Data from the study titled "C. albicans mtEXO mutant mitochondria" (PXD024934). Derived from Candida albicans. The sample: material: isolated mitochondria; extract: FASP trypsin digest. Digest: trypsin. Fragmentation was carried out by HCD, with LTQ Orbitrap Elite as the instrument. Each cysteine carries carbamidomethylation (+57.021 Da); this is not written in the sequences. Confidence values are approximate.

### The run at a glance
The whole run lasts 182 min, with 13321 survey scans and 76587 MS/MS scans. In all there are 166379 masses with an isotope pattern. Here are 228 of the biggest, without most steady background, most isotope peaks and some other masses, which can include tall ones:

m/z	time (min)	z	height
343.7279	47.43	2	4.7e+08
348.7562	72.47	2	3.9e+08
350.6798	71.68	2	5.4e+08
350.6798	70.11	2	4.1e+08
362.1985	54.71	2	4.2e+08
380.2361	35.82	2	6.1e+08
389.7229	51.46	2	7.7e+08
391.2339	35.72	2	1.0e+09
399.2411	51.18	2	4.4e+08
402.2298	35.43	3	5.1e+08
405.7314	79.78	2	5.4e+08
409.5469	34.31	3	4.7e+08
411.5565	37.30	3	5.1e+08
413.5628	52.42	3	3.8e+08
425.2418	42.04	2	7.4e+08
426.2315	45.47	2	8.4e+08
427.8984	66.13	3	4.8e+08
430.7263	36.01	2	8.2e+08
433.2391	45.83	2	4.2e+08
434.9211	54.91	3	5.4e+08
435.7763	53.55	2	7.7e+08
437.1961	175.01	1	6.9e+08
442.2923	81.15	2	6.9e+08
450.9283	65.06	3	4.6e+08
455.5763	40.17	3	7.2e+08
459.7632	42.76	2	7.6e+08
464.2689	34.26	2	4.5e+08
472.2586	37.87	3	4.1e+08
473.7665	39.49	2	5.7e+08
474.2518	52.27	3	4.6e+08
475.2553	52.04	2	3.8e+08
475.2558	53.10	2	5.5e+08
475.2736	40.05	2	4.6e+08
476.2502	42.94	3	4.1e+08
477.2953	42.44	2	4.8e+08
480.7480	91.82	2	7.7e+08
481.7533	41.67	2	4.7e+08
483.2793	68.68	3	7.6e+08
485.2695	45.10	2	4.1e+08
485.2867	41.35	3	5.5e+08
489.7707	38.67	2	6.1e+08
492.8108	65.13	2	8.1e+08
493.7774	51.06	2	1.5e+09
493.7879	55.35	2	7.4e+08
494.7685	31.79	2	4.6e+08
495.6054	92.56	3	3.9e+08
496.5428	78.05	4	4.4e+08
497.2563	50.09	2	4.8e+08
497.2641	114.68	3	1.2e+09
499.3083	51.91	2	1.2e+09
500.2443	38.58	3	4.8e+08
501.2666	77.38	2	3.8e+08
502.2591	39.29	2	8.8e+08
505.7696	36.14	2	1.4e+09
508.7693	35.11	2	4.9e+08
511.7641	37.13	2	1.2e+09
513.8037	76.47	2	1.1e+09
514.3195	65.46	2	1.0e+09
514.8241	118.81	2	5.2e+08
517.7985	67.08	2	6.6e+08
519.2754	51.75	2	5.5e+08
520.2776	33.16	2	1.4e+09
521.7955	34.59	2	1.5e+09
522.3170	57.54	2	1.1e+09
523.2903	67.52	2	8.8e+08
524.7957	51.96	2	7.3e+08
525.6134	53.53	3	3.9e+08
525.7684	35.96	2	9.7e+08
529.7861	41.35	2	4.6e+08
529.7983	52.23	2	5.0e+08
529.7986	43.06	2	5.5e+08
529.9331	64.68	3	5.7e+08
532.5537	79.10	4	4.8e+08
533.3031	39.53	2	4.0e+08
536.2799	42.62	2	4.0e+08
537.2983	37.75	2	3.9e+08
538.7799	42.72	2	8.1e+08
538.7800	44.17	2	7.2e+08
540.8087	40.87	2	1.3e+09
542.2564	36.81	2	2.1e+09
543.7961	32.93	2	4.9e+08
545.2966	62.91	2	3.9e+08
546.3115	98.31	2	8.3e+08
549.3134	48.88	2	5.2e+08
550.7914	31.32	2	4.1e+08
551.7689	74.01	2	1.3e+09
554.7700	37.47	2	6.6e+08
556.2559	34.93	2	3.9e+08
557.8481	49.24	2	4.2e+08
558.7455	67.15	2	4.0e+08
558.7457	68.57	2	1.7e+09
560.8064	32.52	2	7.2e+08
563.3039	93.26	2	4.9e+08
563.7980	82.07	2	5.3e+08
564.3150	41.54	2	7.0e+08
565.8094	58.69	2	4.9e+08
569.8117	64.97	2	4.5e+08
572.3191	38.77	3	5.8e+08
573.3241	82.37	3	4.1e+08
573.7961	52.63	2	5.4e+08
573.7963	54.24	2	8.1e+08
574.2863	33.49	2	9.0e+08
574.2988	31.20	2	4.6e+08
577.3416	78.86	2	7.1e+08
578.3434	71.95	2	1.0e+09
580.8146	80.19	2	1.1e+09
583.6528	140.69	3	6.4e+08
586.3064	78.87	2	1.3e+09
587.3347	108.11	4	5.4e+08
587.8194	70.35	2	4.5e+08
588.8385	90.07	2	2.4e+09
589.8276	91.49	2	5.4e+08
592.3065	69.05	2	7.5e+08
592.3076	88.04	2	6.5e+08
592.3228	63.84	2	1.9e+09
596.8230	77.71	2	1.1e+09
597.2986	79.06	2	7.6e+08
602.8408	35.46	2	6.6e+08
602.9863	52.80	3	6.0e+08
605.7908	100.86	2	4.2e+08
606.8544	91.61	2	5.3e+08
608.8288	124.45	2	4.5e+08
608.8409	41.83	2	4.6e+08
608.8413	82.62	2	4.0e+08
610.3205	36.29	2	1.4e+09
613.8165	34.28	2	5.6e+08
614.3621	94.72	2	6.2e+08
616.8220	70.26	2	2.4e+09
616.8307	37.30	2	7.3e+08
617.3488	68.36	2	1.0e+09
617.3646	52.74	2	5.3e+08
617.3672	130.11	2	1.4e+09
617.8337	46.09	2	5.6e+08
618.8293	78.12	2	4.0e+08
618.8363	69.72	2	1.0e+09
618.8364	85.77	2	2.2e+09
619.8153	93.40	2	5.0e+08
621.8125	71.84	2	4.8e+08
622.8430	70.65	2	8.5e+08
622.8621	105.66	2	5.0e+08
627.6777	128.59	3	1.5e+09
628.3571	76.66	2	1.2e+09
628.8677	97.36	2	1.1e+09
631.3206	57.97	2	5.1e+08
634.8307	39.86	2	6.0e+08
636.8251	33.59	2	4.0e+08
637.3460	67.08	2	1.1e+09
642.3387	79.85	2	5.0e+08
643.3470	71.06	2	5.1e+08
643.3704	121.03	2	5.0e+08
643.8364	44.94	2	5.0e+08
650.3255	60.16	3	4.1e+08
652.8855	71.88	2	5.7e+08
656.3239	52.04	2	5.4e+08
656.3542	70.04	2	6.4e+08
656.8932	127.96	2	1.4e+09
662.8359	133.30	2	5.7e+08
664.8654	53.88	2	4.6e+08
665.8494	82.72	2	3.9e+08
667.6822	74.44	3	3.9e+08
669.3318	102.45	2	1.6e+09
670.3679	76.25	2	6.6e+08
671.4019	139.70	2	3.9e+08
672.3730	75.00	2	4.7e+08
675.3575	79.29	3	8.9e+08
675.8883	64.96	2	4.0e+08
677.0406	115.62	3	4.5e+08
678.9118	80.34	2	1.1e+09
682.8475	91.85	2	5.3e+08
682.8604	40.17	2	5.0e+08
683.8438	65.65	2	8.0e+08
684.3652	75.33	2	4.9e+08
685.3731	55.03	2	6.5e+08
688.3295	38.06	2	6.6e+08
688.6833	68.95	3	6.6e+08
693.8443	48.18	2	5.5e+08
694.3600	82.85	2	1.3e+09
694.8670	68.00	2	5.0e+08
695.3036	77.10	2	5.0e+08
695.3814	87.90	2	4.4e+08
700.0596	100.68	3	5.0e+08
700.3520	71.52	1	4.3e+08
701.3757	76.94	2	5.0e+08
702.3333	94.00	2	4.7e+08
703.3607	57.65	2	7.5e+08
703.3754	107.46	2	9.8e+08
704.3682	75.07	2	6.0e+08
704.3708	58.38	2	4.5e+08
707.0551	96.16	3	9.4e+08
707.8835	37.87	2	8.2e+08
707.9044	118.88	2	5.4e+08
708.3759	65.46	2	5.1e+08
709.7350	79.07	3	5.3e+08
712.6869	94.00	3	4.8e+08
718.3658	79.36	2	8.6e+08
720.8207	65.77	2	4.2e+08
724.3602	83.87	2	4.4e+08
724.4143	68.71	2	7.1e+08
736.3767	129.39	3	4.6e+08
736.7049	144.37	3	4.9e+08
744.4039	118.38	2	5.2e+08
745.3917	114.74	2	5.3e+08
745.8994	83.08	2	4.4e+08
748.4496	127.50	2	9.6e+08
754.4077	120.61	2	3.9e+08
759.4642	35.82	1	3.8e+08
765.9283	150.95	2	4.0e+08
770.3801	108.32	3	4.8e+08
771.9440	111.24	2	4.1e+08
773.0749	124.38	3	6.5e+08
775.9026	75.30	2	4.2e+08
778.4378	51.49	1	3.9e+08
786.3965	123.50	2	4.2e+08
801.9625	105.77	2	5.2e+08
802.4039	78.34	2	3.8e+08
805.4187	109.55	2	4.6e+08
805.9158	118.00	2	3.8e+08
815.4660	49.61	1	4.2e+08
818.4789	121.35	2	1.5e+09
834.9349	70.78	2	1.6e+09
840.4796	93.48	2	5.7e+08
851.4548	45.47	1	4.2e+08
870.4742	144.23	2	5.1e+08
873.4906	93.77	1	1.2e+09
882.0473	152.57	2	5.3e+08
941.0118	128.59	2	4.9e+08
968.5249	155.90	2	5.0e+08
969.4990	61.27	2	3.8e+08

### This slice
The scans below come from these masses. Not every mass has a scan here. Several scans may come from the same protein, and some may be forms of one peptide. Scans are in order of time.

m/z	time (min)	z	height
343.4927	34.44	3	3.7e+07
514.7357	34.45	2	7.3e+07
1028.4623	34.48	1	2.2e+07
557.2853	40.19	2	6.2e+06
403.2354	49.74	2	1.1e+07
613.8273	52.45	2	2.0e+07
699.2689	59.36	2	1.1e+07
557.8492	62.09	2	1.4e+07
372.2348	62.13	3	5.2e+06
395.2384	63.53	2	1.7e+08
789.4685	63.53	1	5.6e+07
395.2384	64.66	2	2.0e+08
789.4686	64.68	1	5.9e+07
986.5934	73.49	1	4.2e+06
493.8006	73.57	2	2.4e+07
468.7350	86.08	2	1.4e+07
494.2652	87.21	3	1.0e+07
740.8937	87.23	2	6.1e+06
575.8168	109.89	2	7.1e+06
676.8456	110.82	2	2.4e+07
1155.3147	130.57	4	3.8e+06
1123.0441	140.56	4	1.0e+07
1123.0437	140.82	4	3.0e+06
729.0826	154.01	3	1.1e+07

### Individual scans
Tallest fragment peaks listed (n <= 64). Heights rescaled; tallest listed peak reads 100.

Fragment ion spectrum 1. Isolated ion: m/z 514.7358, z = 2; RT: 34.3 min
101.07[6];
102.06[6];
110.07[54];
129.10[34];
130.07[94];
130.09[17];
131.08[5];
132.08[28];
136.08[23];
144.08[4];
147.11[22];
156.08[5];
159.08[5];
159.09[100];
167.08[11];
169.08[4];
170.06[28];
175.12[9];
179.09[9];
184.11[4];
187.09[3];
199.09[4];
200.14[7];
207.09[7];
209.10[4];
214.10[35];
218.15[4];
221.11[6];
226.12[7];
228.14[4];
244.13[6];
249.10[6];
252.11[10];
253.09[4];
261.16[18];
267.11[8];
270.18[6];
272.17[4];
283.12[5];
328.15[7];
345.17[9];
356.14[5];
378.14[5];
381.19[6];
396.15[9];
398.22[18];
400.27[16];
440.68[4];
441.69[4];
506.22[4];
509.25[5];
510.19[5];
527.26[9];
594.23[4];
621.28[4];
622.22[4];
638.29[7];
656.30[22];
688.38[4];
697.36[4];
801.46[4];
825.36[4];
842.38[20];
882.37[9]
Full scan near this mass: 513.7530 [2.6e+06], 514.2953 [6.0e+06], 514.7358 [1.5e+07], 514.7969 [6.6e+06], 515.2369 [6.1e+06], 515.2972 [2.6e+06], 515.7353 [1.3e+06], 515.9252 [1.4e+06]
Sequence: WWEEHNK - near certain
Identified fragments: immonium W at 159.09 | immonium H at 110.07 | y1-H2O at 129.10 | y1 at 147.11 | y5 at 656.30 | y6 at 842.38 | y2 at 261.16 | y3 at 398.22 | y1-NH3 at 130.09 | y4 at 527.26 | a2 at 345.17 | internal-EEH at 396.15 | y5-H2O at 638.29 | y3-NH3 at 381.19 | y2-NH3 at 244.13 | immonium E at 102.06 | internal-EEH-H2O at 378.14 | y4-H2O at 509.25 | prec-NH3++ at 506.22 | y6-NH3 at 825.36

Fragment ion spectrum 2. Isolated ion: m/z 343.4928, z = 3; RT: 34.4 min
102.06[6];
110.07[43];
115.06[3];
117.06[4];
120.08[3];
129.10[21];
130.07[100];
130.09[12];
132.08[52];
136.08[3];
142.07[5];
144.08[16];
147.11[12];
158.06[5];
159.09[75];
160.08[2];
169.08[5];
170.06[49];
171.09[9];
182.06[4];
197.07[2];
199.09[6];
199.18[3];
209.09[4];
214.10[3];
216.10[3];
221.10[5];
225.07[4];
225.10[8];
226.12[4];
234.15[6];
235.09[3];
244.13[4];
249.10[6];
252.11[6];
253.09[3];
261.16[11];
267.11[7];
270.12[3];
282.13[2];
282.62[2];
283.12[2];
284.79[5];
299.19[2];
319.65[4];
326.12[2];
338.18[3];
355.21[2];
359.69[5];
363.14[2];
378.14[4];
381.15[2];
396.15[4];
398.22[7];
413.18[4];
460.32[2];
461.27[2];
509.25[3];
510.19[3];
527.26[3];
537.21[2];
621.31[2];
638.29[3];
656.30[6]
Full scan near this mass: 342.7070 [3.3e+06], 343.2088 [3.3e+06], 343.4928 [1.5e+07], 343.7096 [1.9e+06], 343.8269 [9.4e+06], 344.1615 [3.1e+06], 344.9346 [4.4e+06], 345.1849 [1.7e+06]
The same neutral mass as scan 1, at another charge and at about the same time. Recurring here: scan 1's y1, y2, y3, y4 and y5.
Sequence: WWEEHNK - near certain
Identified fragments: immonium W at 159.09 | immonium H at 110.07 | y1-H2O at 129.10 | y1-NH3 at 130.09 | y1 at 147.11 | y2 at 261.16 | y3 at 398.22 | y5 at 656.30 | immonium E at 102.06 | internal-EEH-H2O at 378.14 | y6-NH3++ at 413.18 | y2-NH3 at 244.13 | internal-EEH at 396.15 | y5-H2O++ at 319.65 | y4 at 527.26 | y4-H2O at 509.25 | y5-H2O at 638.29

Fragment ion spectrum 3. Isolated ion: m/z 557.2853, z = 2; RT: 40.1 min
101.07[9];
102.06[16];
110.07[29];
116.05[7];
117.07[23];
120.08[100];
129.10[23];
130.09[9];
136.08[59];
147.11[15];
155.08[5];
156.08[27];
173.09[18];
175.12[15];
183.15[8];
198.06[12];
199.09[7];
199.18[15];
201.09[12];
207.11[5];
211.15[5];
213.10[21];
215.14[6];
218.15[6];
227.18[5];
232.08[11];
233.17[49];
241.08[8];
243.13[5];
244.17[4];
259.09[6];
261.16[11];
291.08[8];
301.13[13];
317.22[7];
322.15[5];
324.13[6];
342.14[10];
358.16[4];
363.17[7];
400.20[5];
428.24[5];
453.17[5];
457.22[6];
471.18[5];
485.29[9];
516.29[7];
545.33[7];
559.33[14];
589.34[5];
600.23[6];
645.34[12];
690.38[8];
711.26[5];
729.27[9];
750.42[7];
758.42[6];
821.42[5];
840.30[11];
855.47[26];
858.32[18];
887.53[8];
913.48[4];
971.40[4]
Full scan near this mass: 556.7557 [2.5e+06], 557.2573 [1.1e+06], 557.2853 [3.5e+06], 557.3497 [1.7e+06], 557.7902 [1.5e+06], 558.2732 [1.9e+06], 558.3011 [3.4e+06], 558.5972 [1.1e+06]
Sequence: AEYAQYAVAK - near certain
Identified fragments: immonium Y at 136.08 | y1-H2O at 129.10 | a2 at 173.09 | immonium E at 102.06 | y1 at 147.11 | b2 at 201.09 | y1-NH3 at 130.09 | immonium Q at 101.07 | y7 at 750.42 | y3 at 317.22 | y2 at 218.15 | y8 at 913.48

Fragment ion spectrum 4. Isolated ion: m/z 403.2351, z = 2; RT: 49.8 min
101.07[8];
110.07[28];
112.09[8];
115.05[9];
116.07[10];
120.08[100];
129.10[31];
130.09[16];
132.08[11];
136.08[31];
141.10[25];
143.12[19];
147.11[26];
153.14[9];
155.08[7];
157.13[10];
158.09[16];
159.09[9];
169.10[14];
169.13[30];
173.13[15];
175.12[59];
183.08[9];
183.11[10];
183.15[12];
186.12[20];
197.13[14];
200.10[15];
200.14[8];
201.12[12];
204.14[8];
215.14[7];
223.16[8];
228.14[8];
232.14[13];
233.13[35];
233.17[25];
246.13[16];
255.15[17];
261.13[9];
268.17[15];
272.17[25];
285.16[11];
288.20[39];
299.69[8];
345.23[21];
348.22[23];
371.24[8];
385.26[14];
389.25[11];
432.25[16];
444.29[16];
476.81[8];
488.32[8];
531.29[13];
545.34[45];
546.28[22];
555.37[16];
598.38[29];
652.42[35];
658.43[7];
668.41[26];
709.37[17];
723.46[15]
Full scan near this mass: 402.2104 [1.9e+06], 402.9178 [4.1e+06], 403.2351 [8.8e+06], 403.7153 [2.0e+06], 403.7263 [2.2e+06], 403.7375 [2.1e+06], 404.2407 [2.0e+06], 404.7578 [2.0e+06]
Sequence: M[+15.9949]LTVLGR - near certain
Identified fragments: y1 at 175.12 | y5 at 545.34 | a2 at 233.13 | y3 at 345.23 | y4 at 444.29 | y1-NH3 at 158.09 | b2-CH4SO at 197.13 | y2 at 232.14 | b2 at 261.13 | immonium R-NH3 at 112.09 | prec-CH4SO++ at 371.24 | y6 at 658.43

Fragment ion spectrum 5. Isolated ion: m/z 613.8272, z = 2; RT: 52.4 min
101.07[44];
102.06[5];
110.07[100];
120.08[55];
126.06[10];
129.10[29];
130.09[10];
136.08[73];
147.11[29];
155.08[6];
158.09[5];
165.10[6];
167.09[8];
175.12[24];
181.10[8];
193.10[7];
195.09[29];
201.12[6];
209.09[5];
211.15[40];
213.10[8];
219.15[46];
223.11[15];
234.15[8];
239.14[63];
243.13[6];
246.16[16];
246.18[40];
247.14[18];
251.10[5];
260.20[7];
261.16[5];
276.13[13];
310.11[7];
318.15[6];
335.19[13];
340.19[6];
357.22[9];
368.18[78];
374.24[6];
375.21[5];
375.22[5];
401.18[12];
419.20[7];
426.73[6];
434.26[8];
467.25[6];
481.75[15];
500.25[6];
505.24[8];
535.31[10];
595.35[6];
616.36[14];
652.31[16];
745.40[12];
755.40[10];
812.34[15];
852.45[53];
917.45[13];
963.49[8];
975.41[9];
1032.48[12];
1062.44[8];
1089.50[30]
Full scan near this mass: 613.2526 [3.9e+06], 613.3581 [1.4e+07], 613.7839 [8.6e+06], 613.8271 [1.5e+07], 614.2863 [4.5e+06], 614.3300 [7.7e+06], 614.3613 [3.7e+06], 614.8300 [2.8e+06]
Sequence: VFQPGYTVTSK - near certain
Identified fragments: immonium Y at 136.08 | immonium F at 120.08 | y8 at 852.45 | a2 at 219.15 | immonium Q at 101.07 | y1-H2O at 129.10 | y1 at 147.11 | b2 at 247.14 | y9-H2O++ at 481.75 | y3 at 335.19 | y5 at 535.31 | y7 at 755.40 | y1-NH3 at 130.09 | y9-NH3 at 963.49 | y2 at 234.15 | y4 at 434.26 | internal-PGYT at 419.20 | internal-PGY at 318.15 | y8++ at 426.73 | b3 at 375.21
Further peaks fit a co-eluting peptide: YSYCFSNER, charge 2, m/z 613.26; its peaks: y1 at 175.12 | b2 at 251.10 | y4 at 505.24 | y5 at 652.31 | y6 at 812.34 | y7 at 975.41 | y8 at 1062.44

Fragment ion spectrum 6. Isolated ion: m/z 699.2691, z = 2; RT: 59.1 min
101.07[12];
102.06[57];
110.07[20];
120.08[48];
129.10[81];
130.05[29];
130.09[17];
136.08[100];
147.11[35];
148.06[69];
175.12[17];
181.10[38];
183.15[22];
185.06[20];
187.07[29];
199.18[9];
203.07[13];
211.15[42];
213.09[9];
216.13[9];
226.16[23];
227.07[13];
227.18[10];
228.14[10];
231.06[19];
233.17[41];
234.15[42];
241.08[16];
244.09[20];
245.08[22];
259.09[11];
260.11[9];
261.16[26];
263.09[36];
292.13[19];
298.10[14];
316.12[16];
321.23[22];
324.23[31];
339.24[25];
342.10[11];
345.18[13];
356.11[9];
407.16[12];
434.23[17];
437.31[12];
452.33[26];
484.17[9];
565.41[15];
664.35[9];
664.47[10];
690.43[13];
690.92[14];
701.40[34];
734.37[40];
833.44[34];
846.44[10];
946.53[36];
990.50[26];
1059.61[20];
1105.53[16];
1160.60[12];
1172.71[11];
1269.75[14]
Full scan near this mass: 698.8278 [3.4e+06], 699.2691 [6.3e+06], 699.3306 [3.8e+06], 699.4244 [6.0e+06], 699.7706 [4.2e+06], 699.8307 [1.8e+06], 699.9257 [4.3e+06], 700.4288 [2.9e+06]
Sequence: FLEGEGEEEDDE - toss-up
Identified fragments: y1 at 148.06 | immonium E at 102.06 | immonium F at 120.08 | a2 at 233.17 | y2 at 263.09 | y1-H2O at 130.05 | b2 at 261.16 | y2-H2O at 245.08
Further peaks fit a co-eluting peptide: KPLIIVGSGVAESK, charge 2, m/z 699.43; its peaks: y1 at 147.11 | b2 at 226.16 | y2 at 234.15 | b3 at 339.24 | y4 at 434.23 | b4 at 452.33 | b5 at 565.41 | b6 at 664.47 | y8 at 734.37 | y9 at 833.44 | y10 at 946.53 | y11 at 1059.61 | y13 at 1269.75

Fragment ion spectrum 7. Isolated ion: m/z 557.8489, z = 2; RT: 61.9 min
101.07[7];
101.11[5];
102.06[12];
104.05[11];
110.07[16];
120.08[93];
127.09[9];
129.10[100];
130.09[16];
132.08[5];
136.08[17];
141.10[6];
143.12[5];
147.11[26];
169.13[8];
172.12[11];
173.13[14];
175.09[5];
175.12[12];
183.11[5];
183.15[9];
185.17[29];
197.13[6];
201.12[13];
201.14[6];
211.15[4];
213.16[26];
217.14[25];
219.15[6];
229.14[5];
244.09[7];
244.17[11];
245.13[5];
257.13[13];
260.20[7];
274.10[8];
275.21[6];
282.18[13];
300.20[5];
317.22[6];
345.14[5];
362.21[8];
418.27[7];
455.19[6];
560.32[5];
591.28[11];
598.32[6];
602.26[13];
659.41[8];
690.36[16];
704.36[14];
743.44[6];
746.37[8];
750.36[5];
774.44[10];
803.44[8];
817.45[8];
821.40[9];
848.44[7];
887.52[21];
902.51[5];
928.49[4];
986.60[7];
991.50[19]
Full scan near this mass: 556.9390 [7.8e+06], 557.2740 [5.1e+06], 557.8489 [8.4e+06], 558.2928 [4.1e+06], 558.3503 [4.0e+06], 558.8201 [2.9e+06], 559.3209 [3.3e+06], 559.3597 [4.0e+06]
Sequence: KVLDGALTGLK - near certain
Identified fragments: y1-H2O at 129.10 | y1 at 147.11 | y9 at 887.52 | y1-NH3 at 130.09 | y8 at 774.44 | y7 at 659.41 | y4 at 418.27 | y2 at 260.20 | y10 at 986.60 | y3 at 317.22 | a1 at 101.11 | y3-NH3 at 300.20 | b2-NH3 at 211.15

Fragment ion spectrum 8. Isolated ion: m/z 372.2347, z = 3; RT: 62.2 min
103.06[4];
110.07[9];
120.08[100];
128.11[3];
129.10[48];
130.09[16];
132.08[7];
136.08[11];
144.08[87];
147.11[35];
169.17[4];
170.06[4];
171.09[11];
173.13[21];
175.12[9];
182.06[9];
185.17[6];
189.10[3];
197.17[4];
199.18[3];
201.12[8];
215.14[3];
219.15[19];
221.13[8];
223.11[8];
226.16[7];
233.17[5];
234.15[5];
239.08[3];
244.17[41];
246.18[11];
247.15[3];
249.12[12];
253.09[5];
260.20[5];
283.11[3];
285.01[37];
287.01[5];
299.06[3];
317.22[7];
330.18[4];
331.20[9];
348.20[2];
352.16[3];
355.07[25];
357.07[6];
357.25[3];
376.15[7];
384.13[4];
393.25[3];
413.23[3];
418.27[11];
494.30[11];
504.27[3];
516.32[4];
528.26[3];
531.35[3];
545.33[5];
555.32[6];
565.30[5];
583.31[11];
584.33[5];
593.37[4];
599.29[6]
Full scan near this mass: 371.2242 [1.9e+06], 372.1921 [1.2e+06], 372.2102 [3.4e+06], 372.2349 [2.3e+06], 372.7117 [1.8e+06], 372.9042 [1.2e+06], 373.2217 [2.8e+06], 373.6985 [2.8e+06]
Same neutral mass as scan 7, in a different charge state and at about the same time. Recurring here: that scan's y1, y2, y3 and y4.
Sequence: KVLDGALTGLK - very likely
Identified fragments: y1-H2O at 129.10 | y1 at 147.11 | y1-NH3 at 130.09 | y4 at 418.27 | y4-NH3++ at 201.12 | y3 at 317.22 | y2 at 260.20 | y5 at 531.35

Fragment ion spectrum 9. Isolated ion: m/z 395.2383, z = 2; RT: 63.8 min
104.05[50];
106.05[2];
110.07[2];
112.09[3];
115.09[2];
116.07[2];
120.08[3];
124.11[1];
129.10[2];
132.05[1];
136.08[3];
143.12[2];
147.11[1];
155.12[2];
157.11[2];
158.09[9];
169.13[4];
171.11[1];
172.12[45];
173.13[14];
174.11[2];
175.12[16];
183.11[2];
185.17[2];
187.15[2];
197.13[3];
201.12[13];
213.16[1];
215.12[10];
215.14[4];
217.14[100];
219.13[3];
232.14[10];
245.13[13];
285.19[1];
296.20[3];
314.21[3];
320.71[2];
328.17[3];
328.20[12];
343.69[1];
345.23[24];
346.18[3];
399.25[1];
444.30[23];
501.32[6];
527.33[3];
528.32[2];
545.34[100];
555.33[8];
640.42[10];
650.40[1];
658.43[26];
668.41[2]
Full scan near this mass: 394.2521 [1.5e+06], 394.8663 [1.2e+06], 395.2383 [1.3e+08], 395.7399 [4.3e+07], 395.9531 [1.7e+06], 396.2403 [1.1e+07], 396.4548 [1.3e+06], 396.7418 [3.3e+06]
Against scan 4, this peptide measures about 15.99 Da lighter. Recurring here: scan 4's y1, y2, y3, y4, y5 and y6. Shifted by that mass: scan 4's b2 to 245.13.
Sequence: MLTVLGR - near certain
Identified fragments: y5 at 545.34 | a2 at 217.14 | immonium M at 104.05 | y6 at 658.43 | y3 at 345.23 | y4 at 444.30 | y1 at 175.12 | internal-TV-CO at 173.13 | b2 at 245.13 | internal-TV at 201.12 | y3-NH3 at 328.20 | y2-NH3 at 215.12 | y2 at 232.14 | y6-H2O at 640.42 | y1-NH3 at 158.09 | internal-LT at 215.14 | internal-LTV-H2O at 296.20 | b3-H2O at 328.17 | immonium R-NH3 at 112.09 | b3 at 346.18 | internal-LT-H2O at 197.13 | y5-H2O at 527.33 | internal-LTV at 314.21 | y5-NH3 at 528.32 | internal-LT-CO at 187.15 | internal-TV-H2O at 183.11 | internal-VL-CO at 185.17 | y6-H2O++ at 320.71 | internal-LG-CO at 143.12 | y1-H2O at 157.11 | internal-LG at 171.11 | internal-VL at 213.16

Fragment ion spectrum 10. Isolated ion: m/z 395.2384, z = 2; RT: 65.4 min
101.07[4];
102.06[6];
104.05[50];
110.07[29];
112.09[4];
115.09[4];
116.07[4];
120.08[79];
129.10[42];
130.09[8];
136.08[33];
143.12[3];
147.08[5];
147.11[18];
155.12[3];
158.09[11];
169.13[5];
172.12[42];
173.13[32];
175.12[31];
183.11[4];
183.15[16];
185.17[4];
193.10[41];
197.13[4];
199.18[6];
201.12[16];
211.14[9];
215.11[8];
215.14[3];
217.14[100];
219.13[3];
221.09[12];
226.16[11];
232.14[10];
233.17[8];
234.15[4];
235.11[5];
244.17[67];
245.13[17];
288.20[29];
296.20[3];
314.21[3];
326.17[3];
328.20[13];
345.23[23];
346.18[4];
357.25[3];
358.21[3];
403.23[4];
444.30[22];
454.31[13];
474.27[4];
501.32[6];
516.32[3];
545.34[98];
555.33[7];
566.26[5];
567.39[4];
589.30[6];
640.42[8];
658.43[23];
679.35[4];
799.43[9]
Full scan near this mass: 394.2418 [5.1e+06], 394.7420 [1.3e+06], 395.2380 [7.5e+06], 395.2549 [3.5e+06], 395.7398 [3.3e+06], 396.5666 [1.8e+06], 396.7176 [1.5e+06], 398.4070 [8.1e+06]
The same precursor as scan 9, but 2 min later. Recurring here: that scan's b2, b3, y1, y2, y3, y4, y5 and y6.
Sequence: MLTVLGR - near certain
Identified fragments: a2 at 217.14 | y5 at 545.34 | immonium M at 104.05 | y1 at 175.12 | y3 at 345.23 | y6 at 658.43 | y4 at 444.30 | b2 at 245.13 | y3-NH3 at 328.20 | y1-NH3 at 158.09 | y2 at 232.14 | y6-H2O at 640.42 | y2-NH3 at 215.11 | immonium R-NH3 at 112.09 | b3 at 346.18 | internal-LTV-H2O at 296.20 | internal-LTV at 314.21

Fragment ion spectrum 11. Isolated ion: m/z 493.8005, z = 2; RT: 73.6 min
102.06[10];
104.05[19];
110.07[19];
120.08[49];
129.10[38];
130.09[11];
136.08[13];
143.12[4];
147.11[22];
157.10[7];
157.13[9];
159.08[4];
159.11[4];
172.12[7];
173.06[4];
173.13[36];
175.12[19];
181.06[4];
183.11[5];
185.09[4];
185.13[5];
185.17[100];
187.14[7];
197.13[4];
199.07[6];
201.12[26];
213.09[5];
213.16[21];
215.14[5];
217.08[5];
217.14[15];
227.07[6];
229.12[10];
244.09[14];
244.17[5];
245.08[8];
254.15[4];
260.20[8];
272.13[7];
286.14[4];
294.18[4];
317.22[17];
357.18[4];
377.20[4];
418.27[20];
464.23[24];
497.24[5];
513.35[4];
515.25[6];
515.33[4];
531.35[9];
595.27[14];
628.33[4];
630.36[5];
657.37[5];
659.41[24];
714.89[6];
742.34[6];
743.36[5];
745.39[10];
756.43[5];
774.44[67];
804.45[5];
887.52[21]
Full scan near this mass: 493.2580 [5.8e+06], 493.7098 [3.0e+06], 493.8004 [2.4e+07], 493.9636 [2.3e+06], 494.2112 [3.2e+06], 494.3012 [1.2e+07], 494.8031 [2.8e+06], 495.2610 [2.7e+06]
Against scan 8, the neutral mass is about 128.10 Da lighter. Shared peaks include that scan's y1, y2, y3, y4 and y5.
Sequence: VLDGALTGLK - near certain
Identified fragments: a2 at 185.17 | y8 at 774.44 | y1-H2O at 129.10 | y7 at 659.41 | y1 at 147.11 | b2 at 213.16 | y9 at 887.52 | y4 at 418.27 | y3 at 317.22 | internal-DGA at 244.09 | y1-NH3 at 130.09 | y5 at 531.35 | y2 at 260.20 | y8-H2O at 756.43 | internal-LDGA at 357.18 | internal-LDG at 286.14
Further peaks fit a co-eluting peptide: EDFMSAMR, charge 2, m/z 493.71; its peaks: y1 at 175.12 | b2 at 245.08 | y3 at 377.20 | y4 at 464.23 | y5 at 595.27 | y6 at 742.34

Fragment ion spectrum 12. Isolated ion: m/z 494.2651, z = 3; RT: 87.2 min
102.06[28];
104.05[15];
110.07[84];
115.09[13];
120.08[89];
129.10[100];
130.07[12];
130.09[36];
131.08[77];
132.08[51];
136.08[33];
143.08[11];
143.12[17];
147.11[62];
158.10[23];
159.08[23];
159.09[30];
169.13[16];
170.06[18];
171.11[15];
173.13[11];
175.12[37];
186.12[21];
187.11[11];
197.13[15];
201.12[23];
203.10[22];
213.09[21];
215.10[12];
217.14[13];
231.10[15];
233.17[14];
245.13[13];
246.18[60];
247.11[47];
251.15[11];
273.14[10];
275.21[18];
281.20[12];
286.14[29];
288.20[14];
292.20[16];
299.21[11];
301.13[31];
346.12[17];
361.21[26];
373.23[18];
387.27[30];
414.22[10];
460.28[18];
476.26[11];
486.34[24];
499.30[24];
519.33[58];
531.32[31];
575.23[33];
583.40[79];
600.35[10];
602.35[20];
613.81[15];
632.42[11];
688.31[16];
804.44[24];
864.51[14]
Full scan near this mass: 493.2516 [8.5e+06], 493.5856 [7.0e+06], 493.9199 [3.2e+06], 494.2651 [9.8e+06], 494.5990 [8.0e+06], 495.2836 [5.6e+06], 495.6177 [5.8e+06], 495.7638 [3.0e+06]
Sequence: SATEDLTMLPFKK - near certain
Identified fragments: y1-H2O at 129.10 | immonium F at 120.08 | a2 at 131.08 | y1 at 147.11 | y4 at 519.33 | y1-NH3 at 130.09 | immonium E at 102.06 | b2 at 159.08 | y2 at 275.21 | internal-PFK at 373.23 | internal-TED at 346.12 | immonium M at 104.05 | y7 at 864.51 | y5 at 632.42

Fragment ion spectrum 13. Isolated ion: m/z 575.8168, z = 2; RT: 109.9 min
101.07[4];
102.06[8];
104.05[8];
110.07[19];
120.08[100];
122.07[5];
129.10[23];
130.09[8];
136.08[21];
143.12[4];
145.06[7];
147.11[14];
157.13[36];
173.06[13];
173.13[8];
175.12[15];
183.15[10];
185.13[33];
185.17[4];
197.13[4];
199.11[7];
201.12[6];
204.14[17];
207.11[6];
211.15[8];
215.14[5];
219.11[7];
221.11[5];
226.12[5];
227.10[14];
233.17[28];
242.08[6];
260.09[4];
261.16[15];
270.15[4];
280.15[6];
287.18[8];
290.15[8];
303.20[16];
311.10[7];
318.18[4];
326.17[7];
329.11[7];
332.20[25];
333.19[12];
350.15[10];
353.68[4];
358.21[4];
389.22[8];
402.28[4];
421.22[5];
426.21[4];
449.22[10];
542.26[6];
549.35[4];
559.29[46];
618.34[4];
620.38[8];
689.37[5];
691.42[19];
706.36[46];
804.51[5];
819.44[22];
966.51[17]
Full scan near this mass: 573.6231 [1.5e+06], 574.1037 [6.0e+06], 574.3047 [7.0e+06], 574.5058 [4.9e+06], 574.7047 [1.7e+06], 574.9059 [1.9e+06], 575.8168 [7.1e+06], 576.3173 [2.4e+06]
Sequence: ALFIFPEGTR - near certain
Identified fragments: immonium F at 120.08 | y6 at 706.36 | y5 at 559.29 | a2 at 157.13 | b2 at 185.13 | internal-LF-CO at 233.17 | b3 at 332.20 | y7 at 819.44 | y8 at 966.51 | y1 at 175.12 | internal-LF at 261.16 | internal-PE at 227.10 | y3 at 333.19 | immonium E at 102.06 | internal-PE-CO at 199.11 | y5-NH3 at 542.26 | y5++ at 280.15 | internal-IFP at 358.21 | y6++ at 353.68

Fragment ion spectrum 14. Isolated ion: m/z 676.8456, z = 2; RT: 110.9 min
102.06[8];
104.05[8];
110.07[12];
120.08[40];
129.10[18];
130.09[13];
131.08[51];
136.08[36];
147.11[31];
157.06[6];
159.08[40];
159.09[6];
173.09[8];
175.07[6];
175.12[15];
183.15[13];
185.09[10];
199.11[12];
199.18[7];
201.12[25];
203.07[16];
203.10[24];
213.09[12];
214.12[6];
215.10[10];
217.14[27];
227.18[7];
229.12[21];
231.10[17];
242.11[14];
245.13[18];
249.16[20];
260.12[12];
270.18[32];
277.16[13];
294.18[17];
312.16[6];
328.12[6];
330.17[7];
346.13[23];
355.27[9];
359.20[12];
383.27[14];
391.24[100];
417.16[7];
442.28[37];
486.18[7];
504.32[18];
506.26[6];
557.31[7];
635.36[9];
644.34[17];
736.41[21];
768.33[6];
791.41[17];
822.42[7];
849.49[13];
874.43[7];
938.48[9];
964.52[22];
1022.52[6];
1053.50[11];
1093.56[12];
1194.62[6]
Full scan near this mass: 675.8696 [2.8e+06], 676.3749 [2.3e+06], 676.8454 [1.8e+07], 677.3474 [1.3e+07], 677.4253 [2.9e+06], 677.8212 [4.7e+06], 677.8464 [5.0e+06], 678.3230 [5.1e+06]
Compared with scan 12, this peptide measures about 128.10 Da lighter. The peaks in common include scan 12's b2 and y1. Moved by the same mass: that scan's y4 to 391.24 (y3 here), y5 to 504.32 (y4 here), y7 to 736.41 (y6 here).
Sequence: SATEDLTMLPFK - near certain
Identified fragments: y3 at 391.24 | a2 at 131.08 | immonium F at 120.08 | b2 at 159.08 | y1 at 147.11 | internal-PF-CO at 217.14 | internal-DL-CO at 201.12 | internal-TE-CO at 203.10 | internal-TED at 346.13 | y8 at 964.52 | y6 at 736.41 | internal-DL at 229.12 | internal-PF at 245.13 | y4 at 504.32 | y1-H2O at 129.10 | internal-TE at 231.10 | y2 at 294.18 | b3-H2O at 242.11 | y1-NH3 at 130.09 | y7 at 849.49 | y2-NH3 at 277.16 | b3 at 260.12 | internal-TE-H2O at 213.09 | y9 at 1093.56 | y5 at 635.36 | immonium M at 104.05 | immonium E at 102.06 | internal-AT at 173.09 | b5-H2O at 486.18 | internal-ATED at 417.16 | internal-DLT at 330.17 | internal-TED-H2O at 328.12 | internal-DLT-H2O at 312.16 | y10 at 1194.62

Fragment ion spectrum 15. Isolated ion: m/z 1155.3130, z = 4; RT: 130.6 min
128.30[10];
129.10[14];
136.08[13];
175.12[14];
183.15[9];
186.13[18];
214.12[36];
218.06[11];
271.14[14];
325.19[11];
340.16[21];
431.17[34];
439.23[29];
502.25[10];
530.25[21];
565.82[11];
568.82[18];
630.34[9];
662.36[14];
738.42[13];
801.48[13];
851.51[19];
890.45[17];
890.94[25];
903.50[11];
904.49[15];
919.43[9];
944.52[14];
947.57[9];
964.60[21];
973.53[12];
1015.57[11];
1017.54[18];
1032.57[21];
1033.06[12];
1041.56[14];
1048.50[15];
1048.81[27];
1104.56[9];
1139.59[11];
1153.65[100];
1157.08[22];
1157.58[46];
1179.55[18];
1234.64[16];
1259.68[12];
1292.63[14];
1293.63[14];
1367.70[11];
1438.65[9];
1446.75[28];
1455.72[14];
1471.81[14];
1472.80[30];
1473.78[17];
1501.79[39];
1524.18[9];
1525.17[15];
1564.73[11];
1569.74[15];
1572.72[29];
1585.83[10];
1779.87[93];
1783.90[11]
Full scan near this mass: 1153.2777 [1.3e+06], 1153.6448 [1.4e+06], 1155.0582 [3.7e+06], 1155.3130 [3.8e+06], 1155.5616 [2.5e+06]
Sequence: KIFNTGEINIEVLPPVSTSDWETHEDVTNACNNIRDDMIK isolated at M+3 - toss-up
Identified fragments: y27++ at 1572.72 | y27+++ at 1048.81 | b3-H2O++ at 186.13 | b9 at 1017.54 | b13 at 1471.81 | y1-H2O at 129.10 | b11 at 1259.68 | b8 at 903.50 | y13 at 1564.73 | b10++ at 565.82 | y26++ at 1524.18 | b11++ at 630.34

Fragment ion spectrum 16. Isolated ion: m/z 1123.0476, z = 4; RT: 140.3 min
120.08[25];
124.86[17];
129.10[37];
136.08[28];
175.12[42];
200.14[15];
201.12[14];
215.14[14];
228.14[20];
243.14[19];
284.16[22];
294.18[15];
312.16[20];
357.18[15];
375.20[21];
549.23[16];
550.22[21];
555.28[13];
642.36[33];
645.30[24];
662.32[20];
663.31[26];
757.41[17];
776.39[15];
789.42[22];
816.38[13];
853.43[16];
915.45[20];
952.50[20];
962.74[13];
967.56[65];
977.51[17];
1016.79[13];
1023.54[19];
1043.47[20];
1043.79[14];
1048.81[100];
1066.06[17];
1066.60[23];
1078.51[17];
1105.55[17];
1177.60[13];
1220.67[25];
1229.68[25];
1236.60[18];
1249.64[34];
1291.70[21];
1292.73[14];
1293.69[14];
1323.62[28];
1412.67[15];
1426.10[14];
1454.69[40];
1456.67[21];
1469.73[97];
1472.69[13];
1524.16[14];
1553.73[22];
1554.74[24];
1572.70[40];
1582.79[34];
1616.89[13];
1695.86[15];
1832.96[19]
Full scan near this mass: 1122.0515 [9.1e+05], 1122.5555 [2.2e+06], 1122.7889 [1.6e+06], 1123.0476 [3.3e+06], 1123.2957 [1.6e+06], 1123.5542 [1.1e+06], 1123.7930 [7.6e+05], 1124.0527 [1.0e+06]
Sequence: IFNTGEINIEVLPPVSTSDWETHEDVTNACNNIRDDMIK isolated at M+2 - toss-up
Identified fragments: y27+++ at 1048.81 | y27++ at 1572.70 | y1-H2O at 129.10 | immonium F at 120.08 | b6-NH3 at 645.30 | b3 at 375.20 | b6 at 662.32 | b25++ at 1412.67 | y24++ at 1426.10 | y26++ at 1524.16

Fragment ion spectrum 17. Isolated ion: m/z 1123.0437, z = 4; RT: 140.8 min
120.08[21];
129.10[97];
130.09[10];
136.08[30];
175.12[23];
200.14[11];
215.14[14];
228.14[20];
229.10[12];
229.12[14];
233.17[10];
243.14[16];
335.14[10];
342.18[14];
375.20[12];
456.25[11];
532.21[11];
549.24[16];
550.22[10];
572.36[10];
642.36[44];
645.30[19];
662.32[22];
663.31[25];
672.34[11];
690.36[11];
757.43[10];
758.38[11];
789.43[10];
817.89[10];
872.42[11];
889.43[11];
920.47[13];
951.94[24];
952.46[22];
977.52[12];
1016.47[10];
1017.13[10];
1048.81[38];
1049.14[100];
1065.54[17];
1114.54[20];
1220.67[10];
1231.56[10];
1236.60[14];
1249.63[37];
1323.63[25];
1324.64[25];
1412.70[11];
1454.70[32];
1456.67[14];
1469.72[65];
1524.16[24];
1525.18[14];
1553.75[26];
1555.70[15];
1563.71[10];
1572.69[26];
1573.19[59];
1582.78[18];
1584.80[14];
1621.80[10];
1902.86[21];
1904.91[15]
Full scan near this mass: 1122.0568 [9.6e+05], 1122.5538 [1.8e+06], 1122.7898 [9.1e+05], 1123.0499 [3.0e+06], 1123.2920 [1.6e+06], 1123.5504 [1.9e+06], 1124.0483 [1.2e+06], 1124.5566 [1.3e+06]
Sequence: IFNTGEINIEVLPPVSTSDWETHEDVTNACNNIRDDMIK isolated at M+2 - toss-up
Identified fragments: y27+++ isotope at 1049.14 | y1-H2O at 129.10 | y27++ isotope at 1573.19 | y27+++ at 1048.81 | y27++ at 1572.69 | y26++ at 1524.16 | b6 at 662.32 | immonium F at 120.08 | b10-NH3 at 1114.54 | b6-NH3 at 645.30 | y33-NH3++ at 1904.91 | internal-NNI at 342.18 | b3 at 375.20 | b8-NH3 at 872.42 | b7-NH3 at 758.38 | b8 at 889.43 | y1-NH3 at 130.09 | a2 at 233.17 | y26+++ at 1016.47 | y27-H2O++ at 1563.71

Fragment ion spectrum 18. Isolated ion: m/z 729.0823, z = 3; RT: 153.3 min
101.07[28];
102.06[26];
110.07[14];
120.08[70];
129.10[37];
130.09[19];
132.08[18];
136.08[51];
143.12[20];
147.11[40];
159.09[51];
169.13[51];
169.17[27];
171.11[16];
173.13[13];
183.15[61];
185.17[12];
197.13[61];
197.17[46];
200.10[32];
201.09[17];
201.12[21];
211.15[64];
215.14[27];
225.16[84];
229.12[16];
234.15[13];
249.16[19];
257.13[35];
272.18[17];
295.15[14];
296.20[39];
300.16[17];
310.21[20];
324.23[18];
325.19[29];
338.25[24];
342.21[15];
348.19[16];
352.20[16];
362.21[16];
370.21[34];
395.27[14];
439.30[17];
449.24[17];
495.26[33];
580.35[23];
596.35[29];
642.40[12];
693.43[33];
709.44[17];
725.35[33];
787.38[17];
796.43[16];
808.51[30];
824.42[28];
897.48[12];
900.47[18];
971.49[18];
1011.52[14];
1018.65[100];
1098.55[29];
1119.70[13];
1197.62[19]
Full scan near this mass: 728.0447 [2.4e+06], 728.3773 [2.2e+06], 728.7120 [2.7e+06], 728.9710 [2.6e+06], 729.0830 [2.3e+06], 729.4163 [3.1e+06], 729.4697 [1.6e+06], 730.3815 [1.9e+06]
Sequence: QAGIPIIPVVVSNTSTIFNSK - near certain
Identified fragments: immonium F at 120.08 | y1 at 147.11 | internal-PVV at 296.20 | y1-H2O at 129.10 | b3 at 257.13 | b4 at 370.21 | y4 at 495.26 | b7 at 693.43 | b2 at 200.10 | y10 at 1098.55 | a1 at 101.07 | b6 at 580.35 | internal-IPV at 310.21 | y1-NH3 at 130.09 | y11 at 1197.62 | y8++ at 449.24 | y3 at 348.19 | b4-H2O at 352.20 | y7 at 796.43 | a4 at 342.21 | internal-PVVV at 395.27 | y9 at 1011.52 | y2 at 234.15 | y8 at 897.48

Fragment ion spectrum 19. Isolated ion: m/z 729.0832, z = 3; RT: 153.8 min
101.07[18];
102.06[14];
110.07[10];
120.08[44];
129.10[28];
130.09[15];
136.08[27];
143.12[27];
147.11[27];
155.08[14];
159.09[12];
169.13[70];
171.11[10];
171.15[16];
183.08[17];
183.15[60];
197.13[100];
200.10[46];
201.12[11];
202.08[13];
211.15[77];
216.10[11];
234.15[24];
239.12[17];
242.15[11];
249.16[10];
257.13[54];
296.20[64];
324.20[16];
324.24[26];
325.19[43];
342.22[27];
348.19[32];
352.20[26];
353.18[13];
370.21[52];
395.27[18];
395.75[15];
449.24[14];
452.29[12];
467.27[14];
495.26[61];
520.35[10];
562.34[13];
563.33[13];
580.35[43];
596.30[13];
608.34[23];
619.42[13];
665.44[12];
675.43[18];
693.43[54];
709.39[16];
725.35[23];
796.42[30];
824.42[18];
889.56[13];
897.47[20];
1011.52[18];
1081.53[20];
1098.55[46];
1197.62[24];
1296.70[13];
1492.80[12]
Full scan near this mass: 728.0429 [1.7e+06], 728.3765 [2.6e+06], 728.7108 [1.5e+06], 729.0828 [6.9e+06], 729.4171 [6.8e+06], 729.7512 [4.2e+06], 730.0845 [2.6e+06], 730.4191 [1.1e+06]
Same precursor as scan 18. Recurring here: scan 18's y3, y4, y7, y8, y8++, y9, y10 and y11.
Sequence: QAGIPIIPVVVSNTSTIFNSK - near certain
Identified fragments: internal-PV at 197.13 | internal-IP at 211.15 | internal-PV-CO at 169.13 | internal-PVV at 296.20 | y4 at 495.26 | internal-IP-CO at 183.15 | b3 at 257.13 | b7 at 693.43 | b4 at 370.21 | y10 at 1098.55 | b2 at 200.10 | immonium F at 120.08 | b6 at 580.35 | y3 at 348.19 | y7 at 796.42 | y1-H2O at 129.10 | internal-GI-CO at 143.12 | a4 at 342.22 | y1 at 147.11 | b4-H2O at 352.20 | y2 at 234.15 | y11 at 1197.62 | y5 at 608.34 | y8 at 897.47 | y10-NH3 at 1081.53 | a1 at 101.07 | y9 at 1011.52 | internal-PVVV at 395.27 | b2-NH3 at 183.08 | b3-H2O at 239.12 | y6 at 709.39 | y1-NH3 at 130.09 | b5 at 467.27 | y8++ at 449.24 | b4-NH3 at 353.18 | b6-H2O at 562.34 | internal-SN at 202.08 | y12 at 1296.70 | internal-PIIPVV at 619.42 | b9 at 889.56 | y14 at 1492.80 | a7 at 665.44 | internal-AGI at 242.15 | internal-NT at 216.10 | internal-GI at 171.11 | internal-PIIPV at 520.35

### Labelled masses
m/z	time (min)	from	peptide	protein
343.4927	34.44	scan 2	WWEEHNK	QCR9
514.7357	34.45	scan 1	WWEEHNK	QCR9
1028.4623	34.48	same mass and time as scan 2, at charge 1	WWEEHNK	QCR9
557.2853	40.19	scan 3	AEYAQYAVAK	SLC1
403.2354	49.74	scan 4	M[+15.9949]LTVLGR	QCR9
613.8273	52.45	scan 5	VFQPGYTVTSK	SLC1
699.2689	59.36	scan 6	FLEGEGEEEDDE (uncertain)	QCR9, if the peptide is right
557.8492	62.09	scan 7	KVLDGALTGLK	SLC1
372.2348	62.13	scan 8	KVLDGALTGLK	SLC1
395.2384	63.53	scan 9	MLTVLGR	QCR9
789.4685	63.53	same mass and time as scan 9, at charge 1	MLTVLGR	QCR9
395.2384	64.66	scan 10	MLTVLGR	QCR9
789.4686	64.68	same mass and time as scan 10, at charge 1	MLTVLGR	QCR9
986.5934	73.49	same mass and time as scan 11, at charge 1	VLDGALTGLK	SLC1
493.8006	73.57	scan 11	VLDGALTGLK	SLC1
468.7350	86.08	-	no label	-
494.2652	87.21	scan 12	SATEDLTMLPFKK	SLC1
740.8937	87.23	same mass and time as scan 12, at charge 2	SATEDLTMLPFKK	SLC1
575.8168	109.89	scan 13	ALFIFPEGTR	SLC1
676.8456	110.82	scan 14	SATEDLTMLPFK	SLC1
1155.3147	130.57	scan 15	KIFNTGEINIEVLPPVSTSDWETHEDVTNACNNIRDDMIK isolated at M+3 (uncertain)	SLC1, if the peptide is right
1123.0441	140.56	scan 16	IFNTGEINIEVLPPVSTSDWETHEDVTNACNNIRDDMIK isolated at M+2 (uncertain)	SLC1, if the peptide is right
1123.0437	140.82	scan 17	IFNTGEINIEVLPPVSTSDWETHEDVTNACNNIRDDMIK isolated at M+2 (uncertain)	SLC1, if the peptide is right
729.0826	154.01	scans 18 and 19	QAGIPIIPVVVSNTSTIFNSK	SLC1

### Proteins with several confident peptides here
- Scans 1, 2, 4, 9 and 10: 2 peptides of Cytochrome b-c1 complex subunit 9, mitochondrial (QCR9, A0A1D8PLP3). These scans cover residues 1-7 and 37-43 of its 65 residues. Scan 6 may belong here too.
- Scans 3, 5, 7, 8, 11, 12, 13, 14, 18 and 19: 8 peptides of 1-acyl-sn-glycerol-3-phosphate acyltransferase (SLC1, Q5AEL8). These scans cover residues 44-53, 98-108, 139-149, 154-176 and 184-204 of its 293 residues. Scans 15, 16 and 17 may belong here too.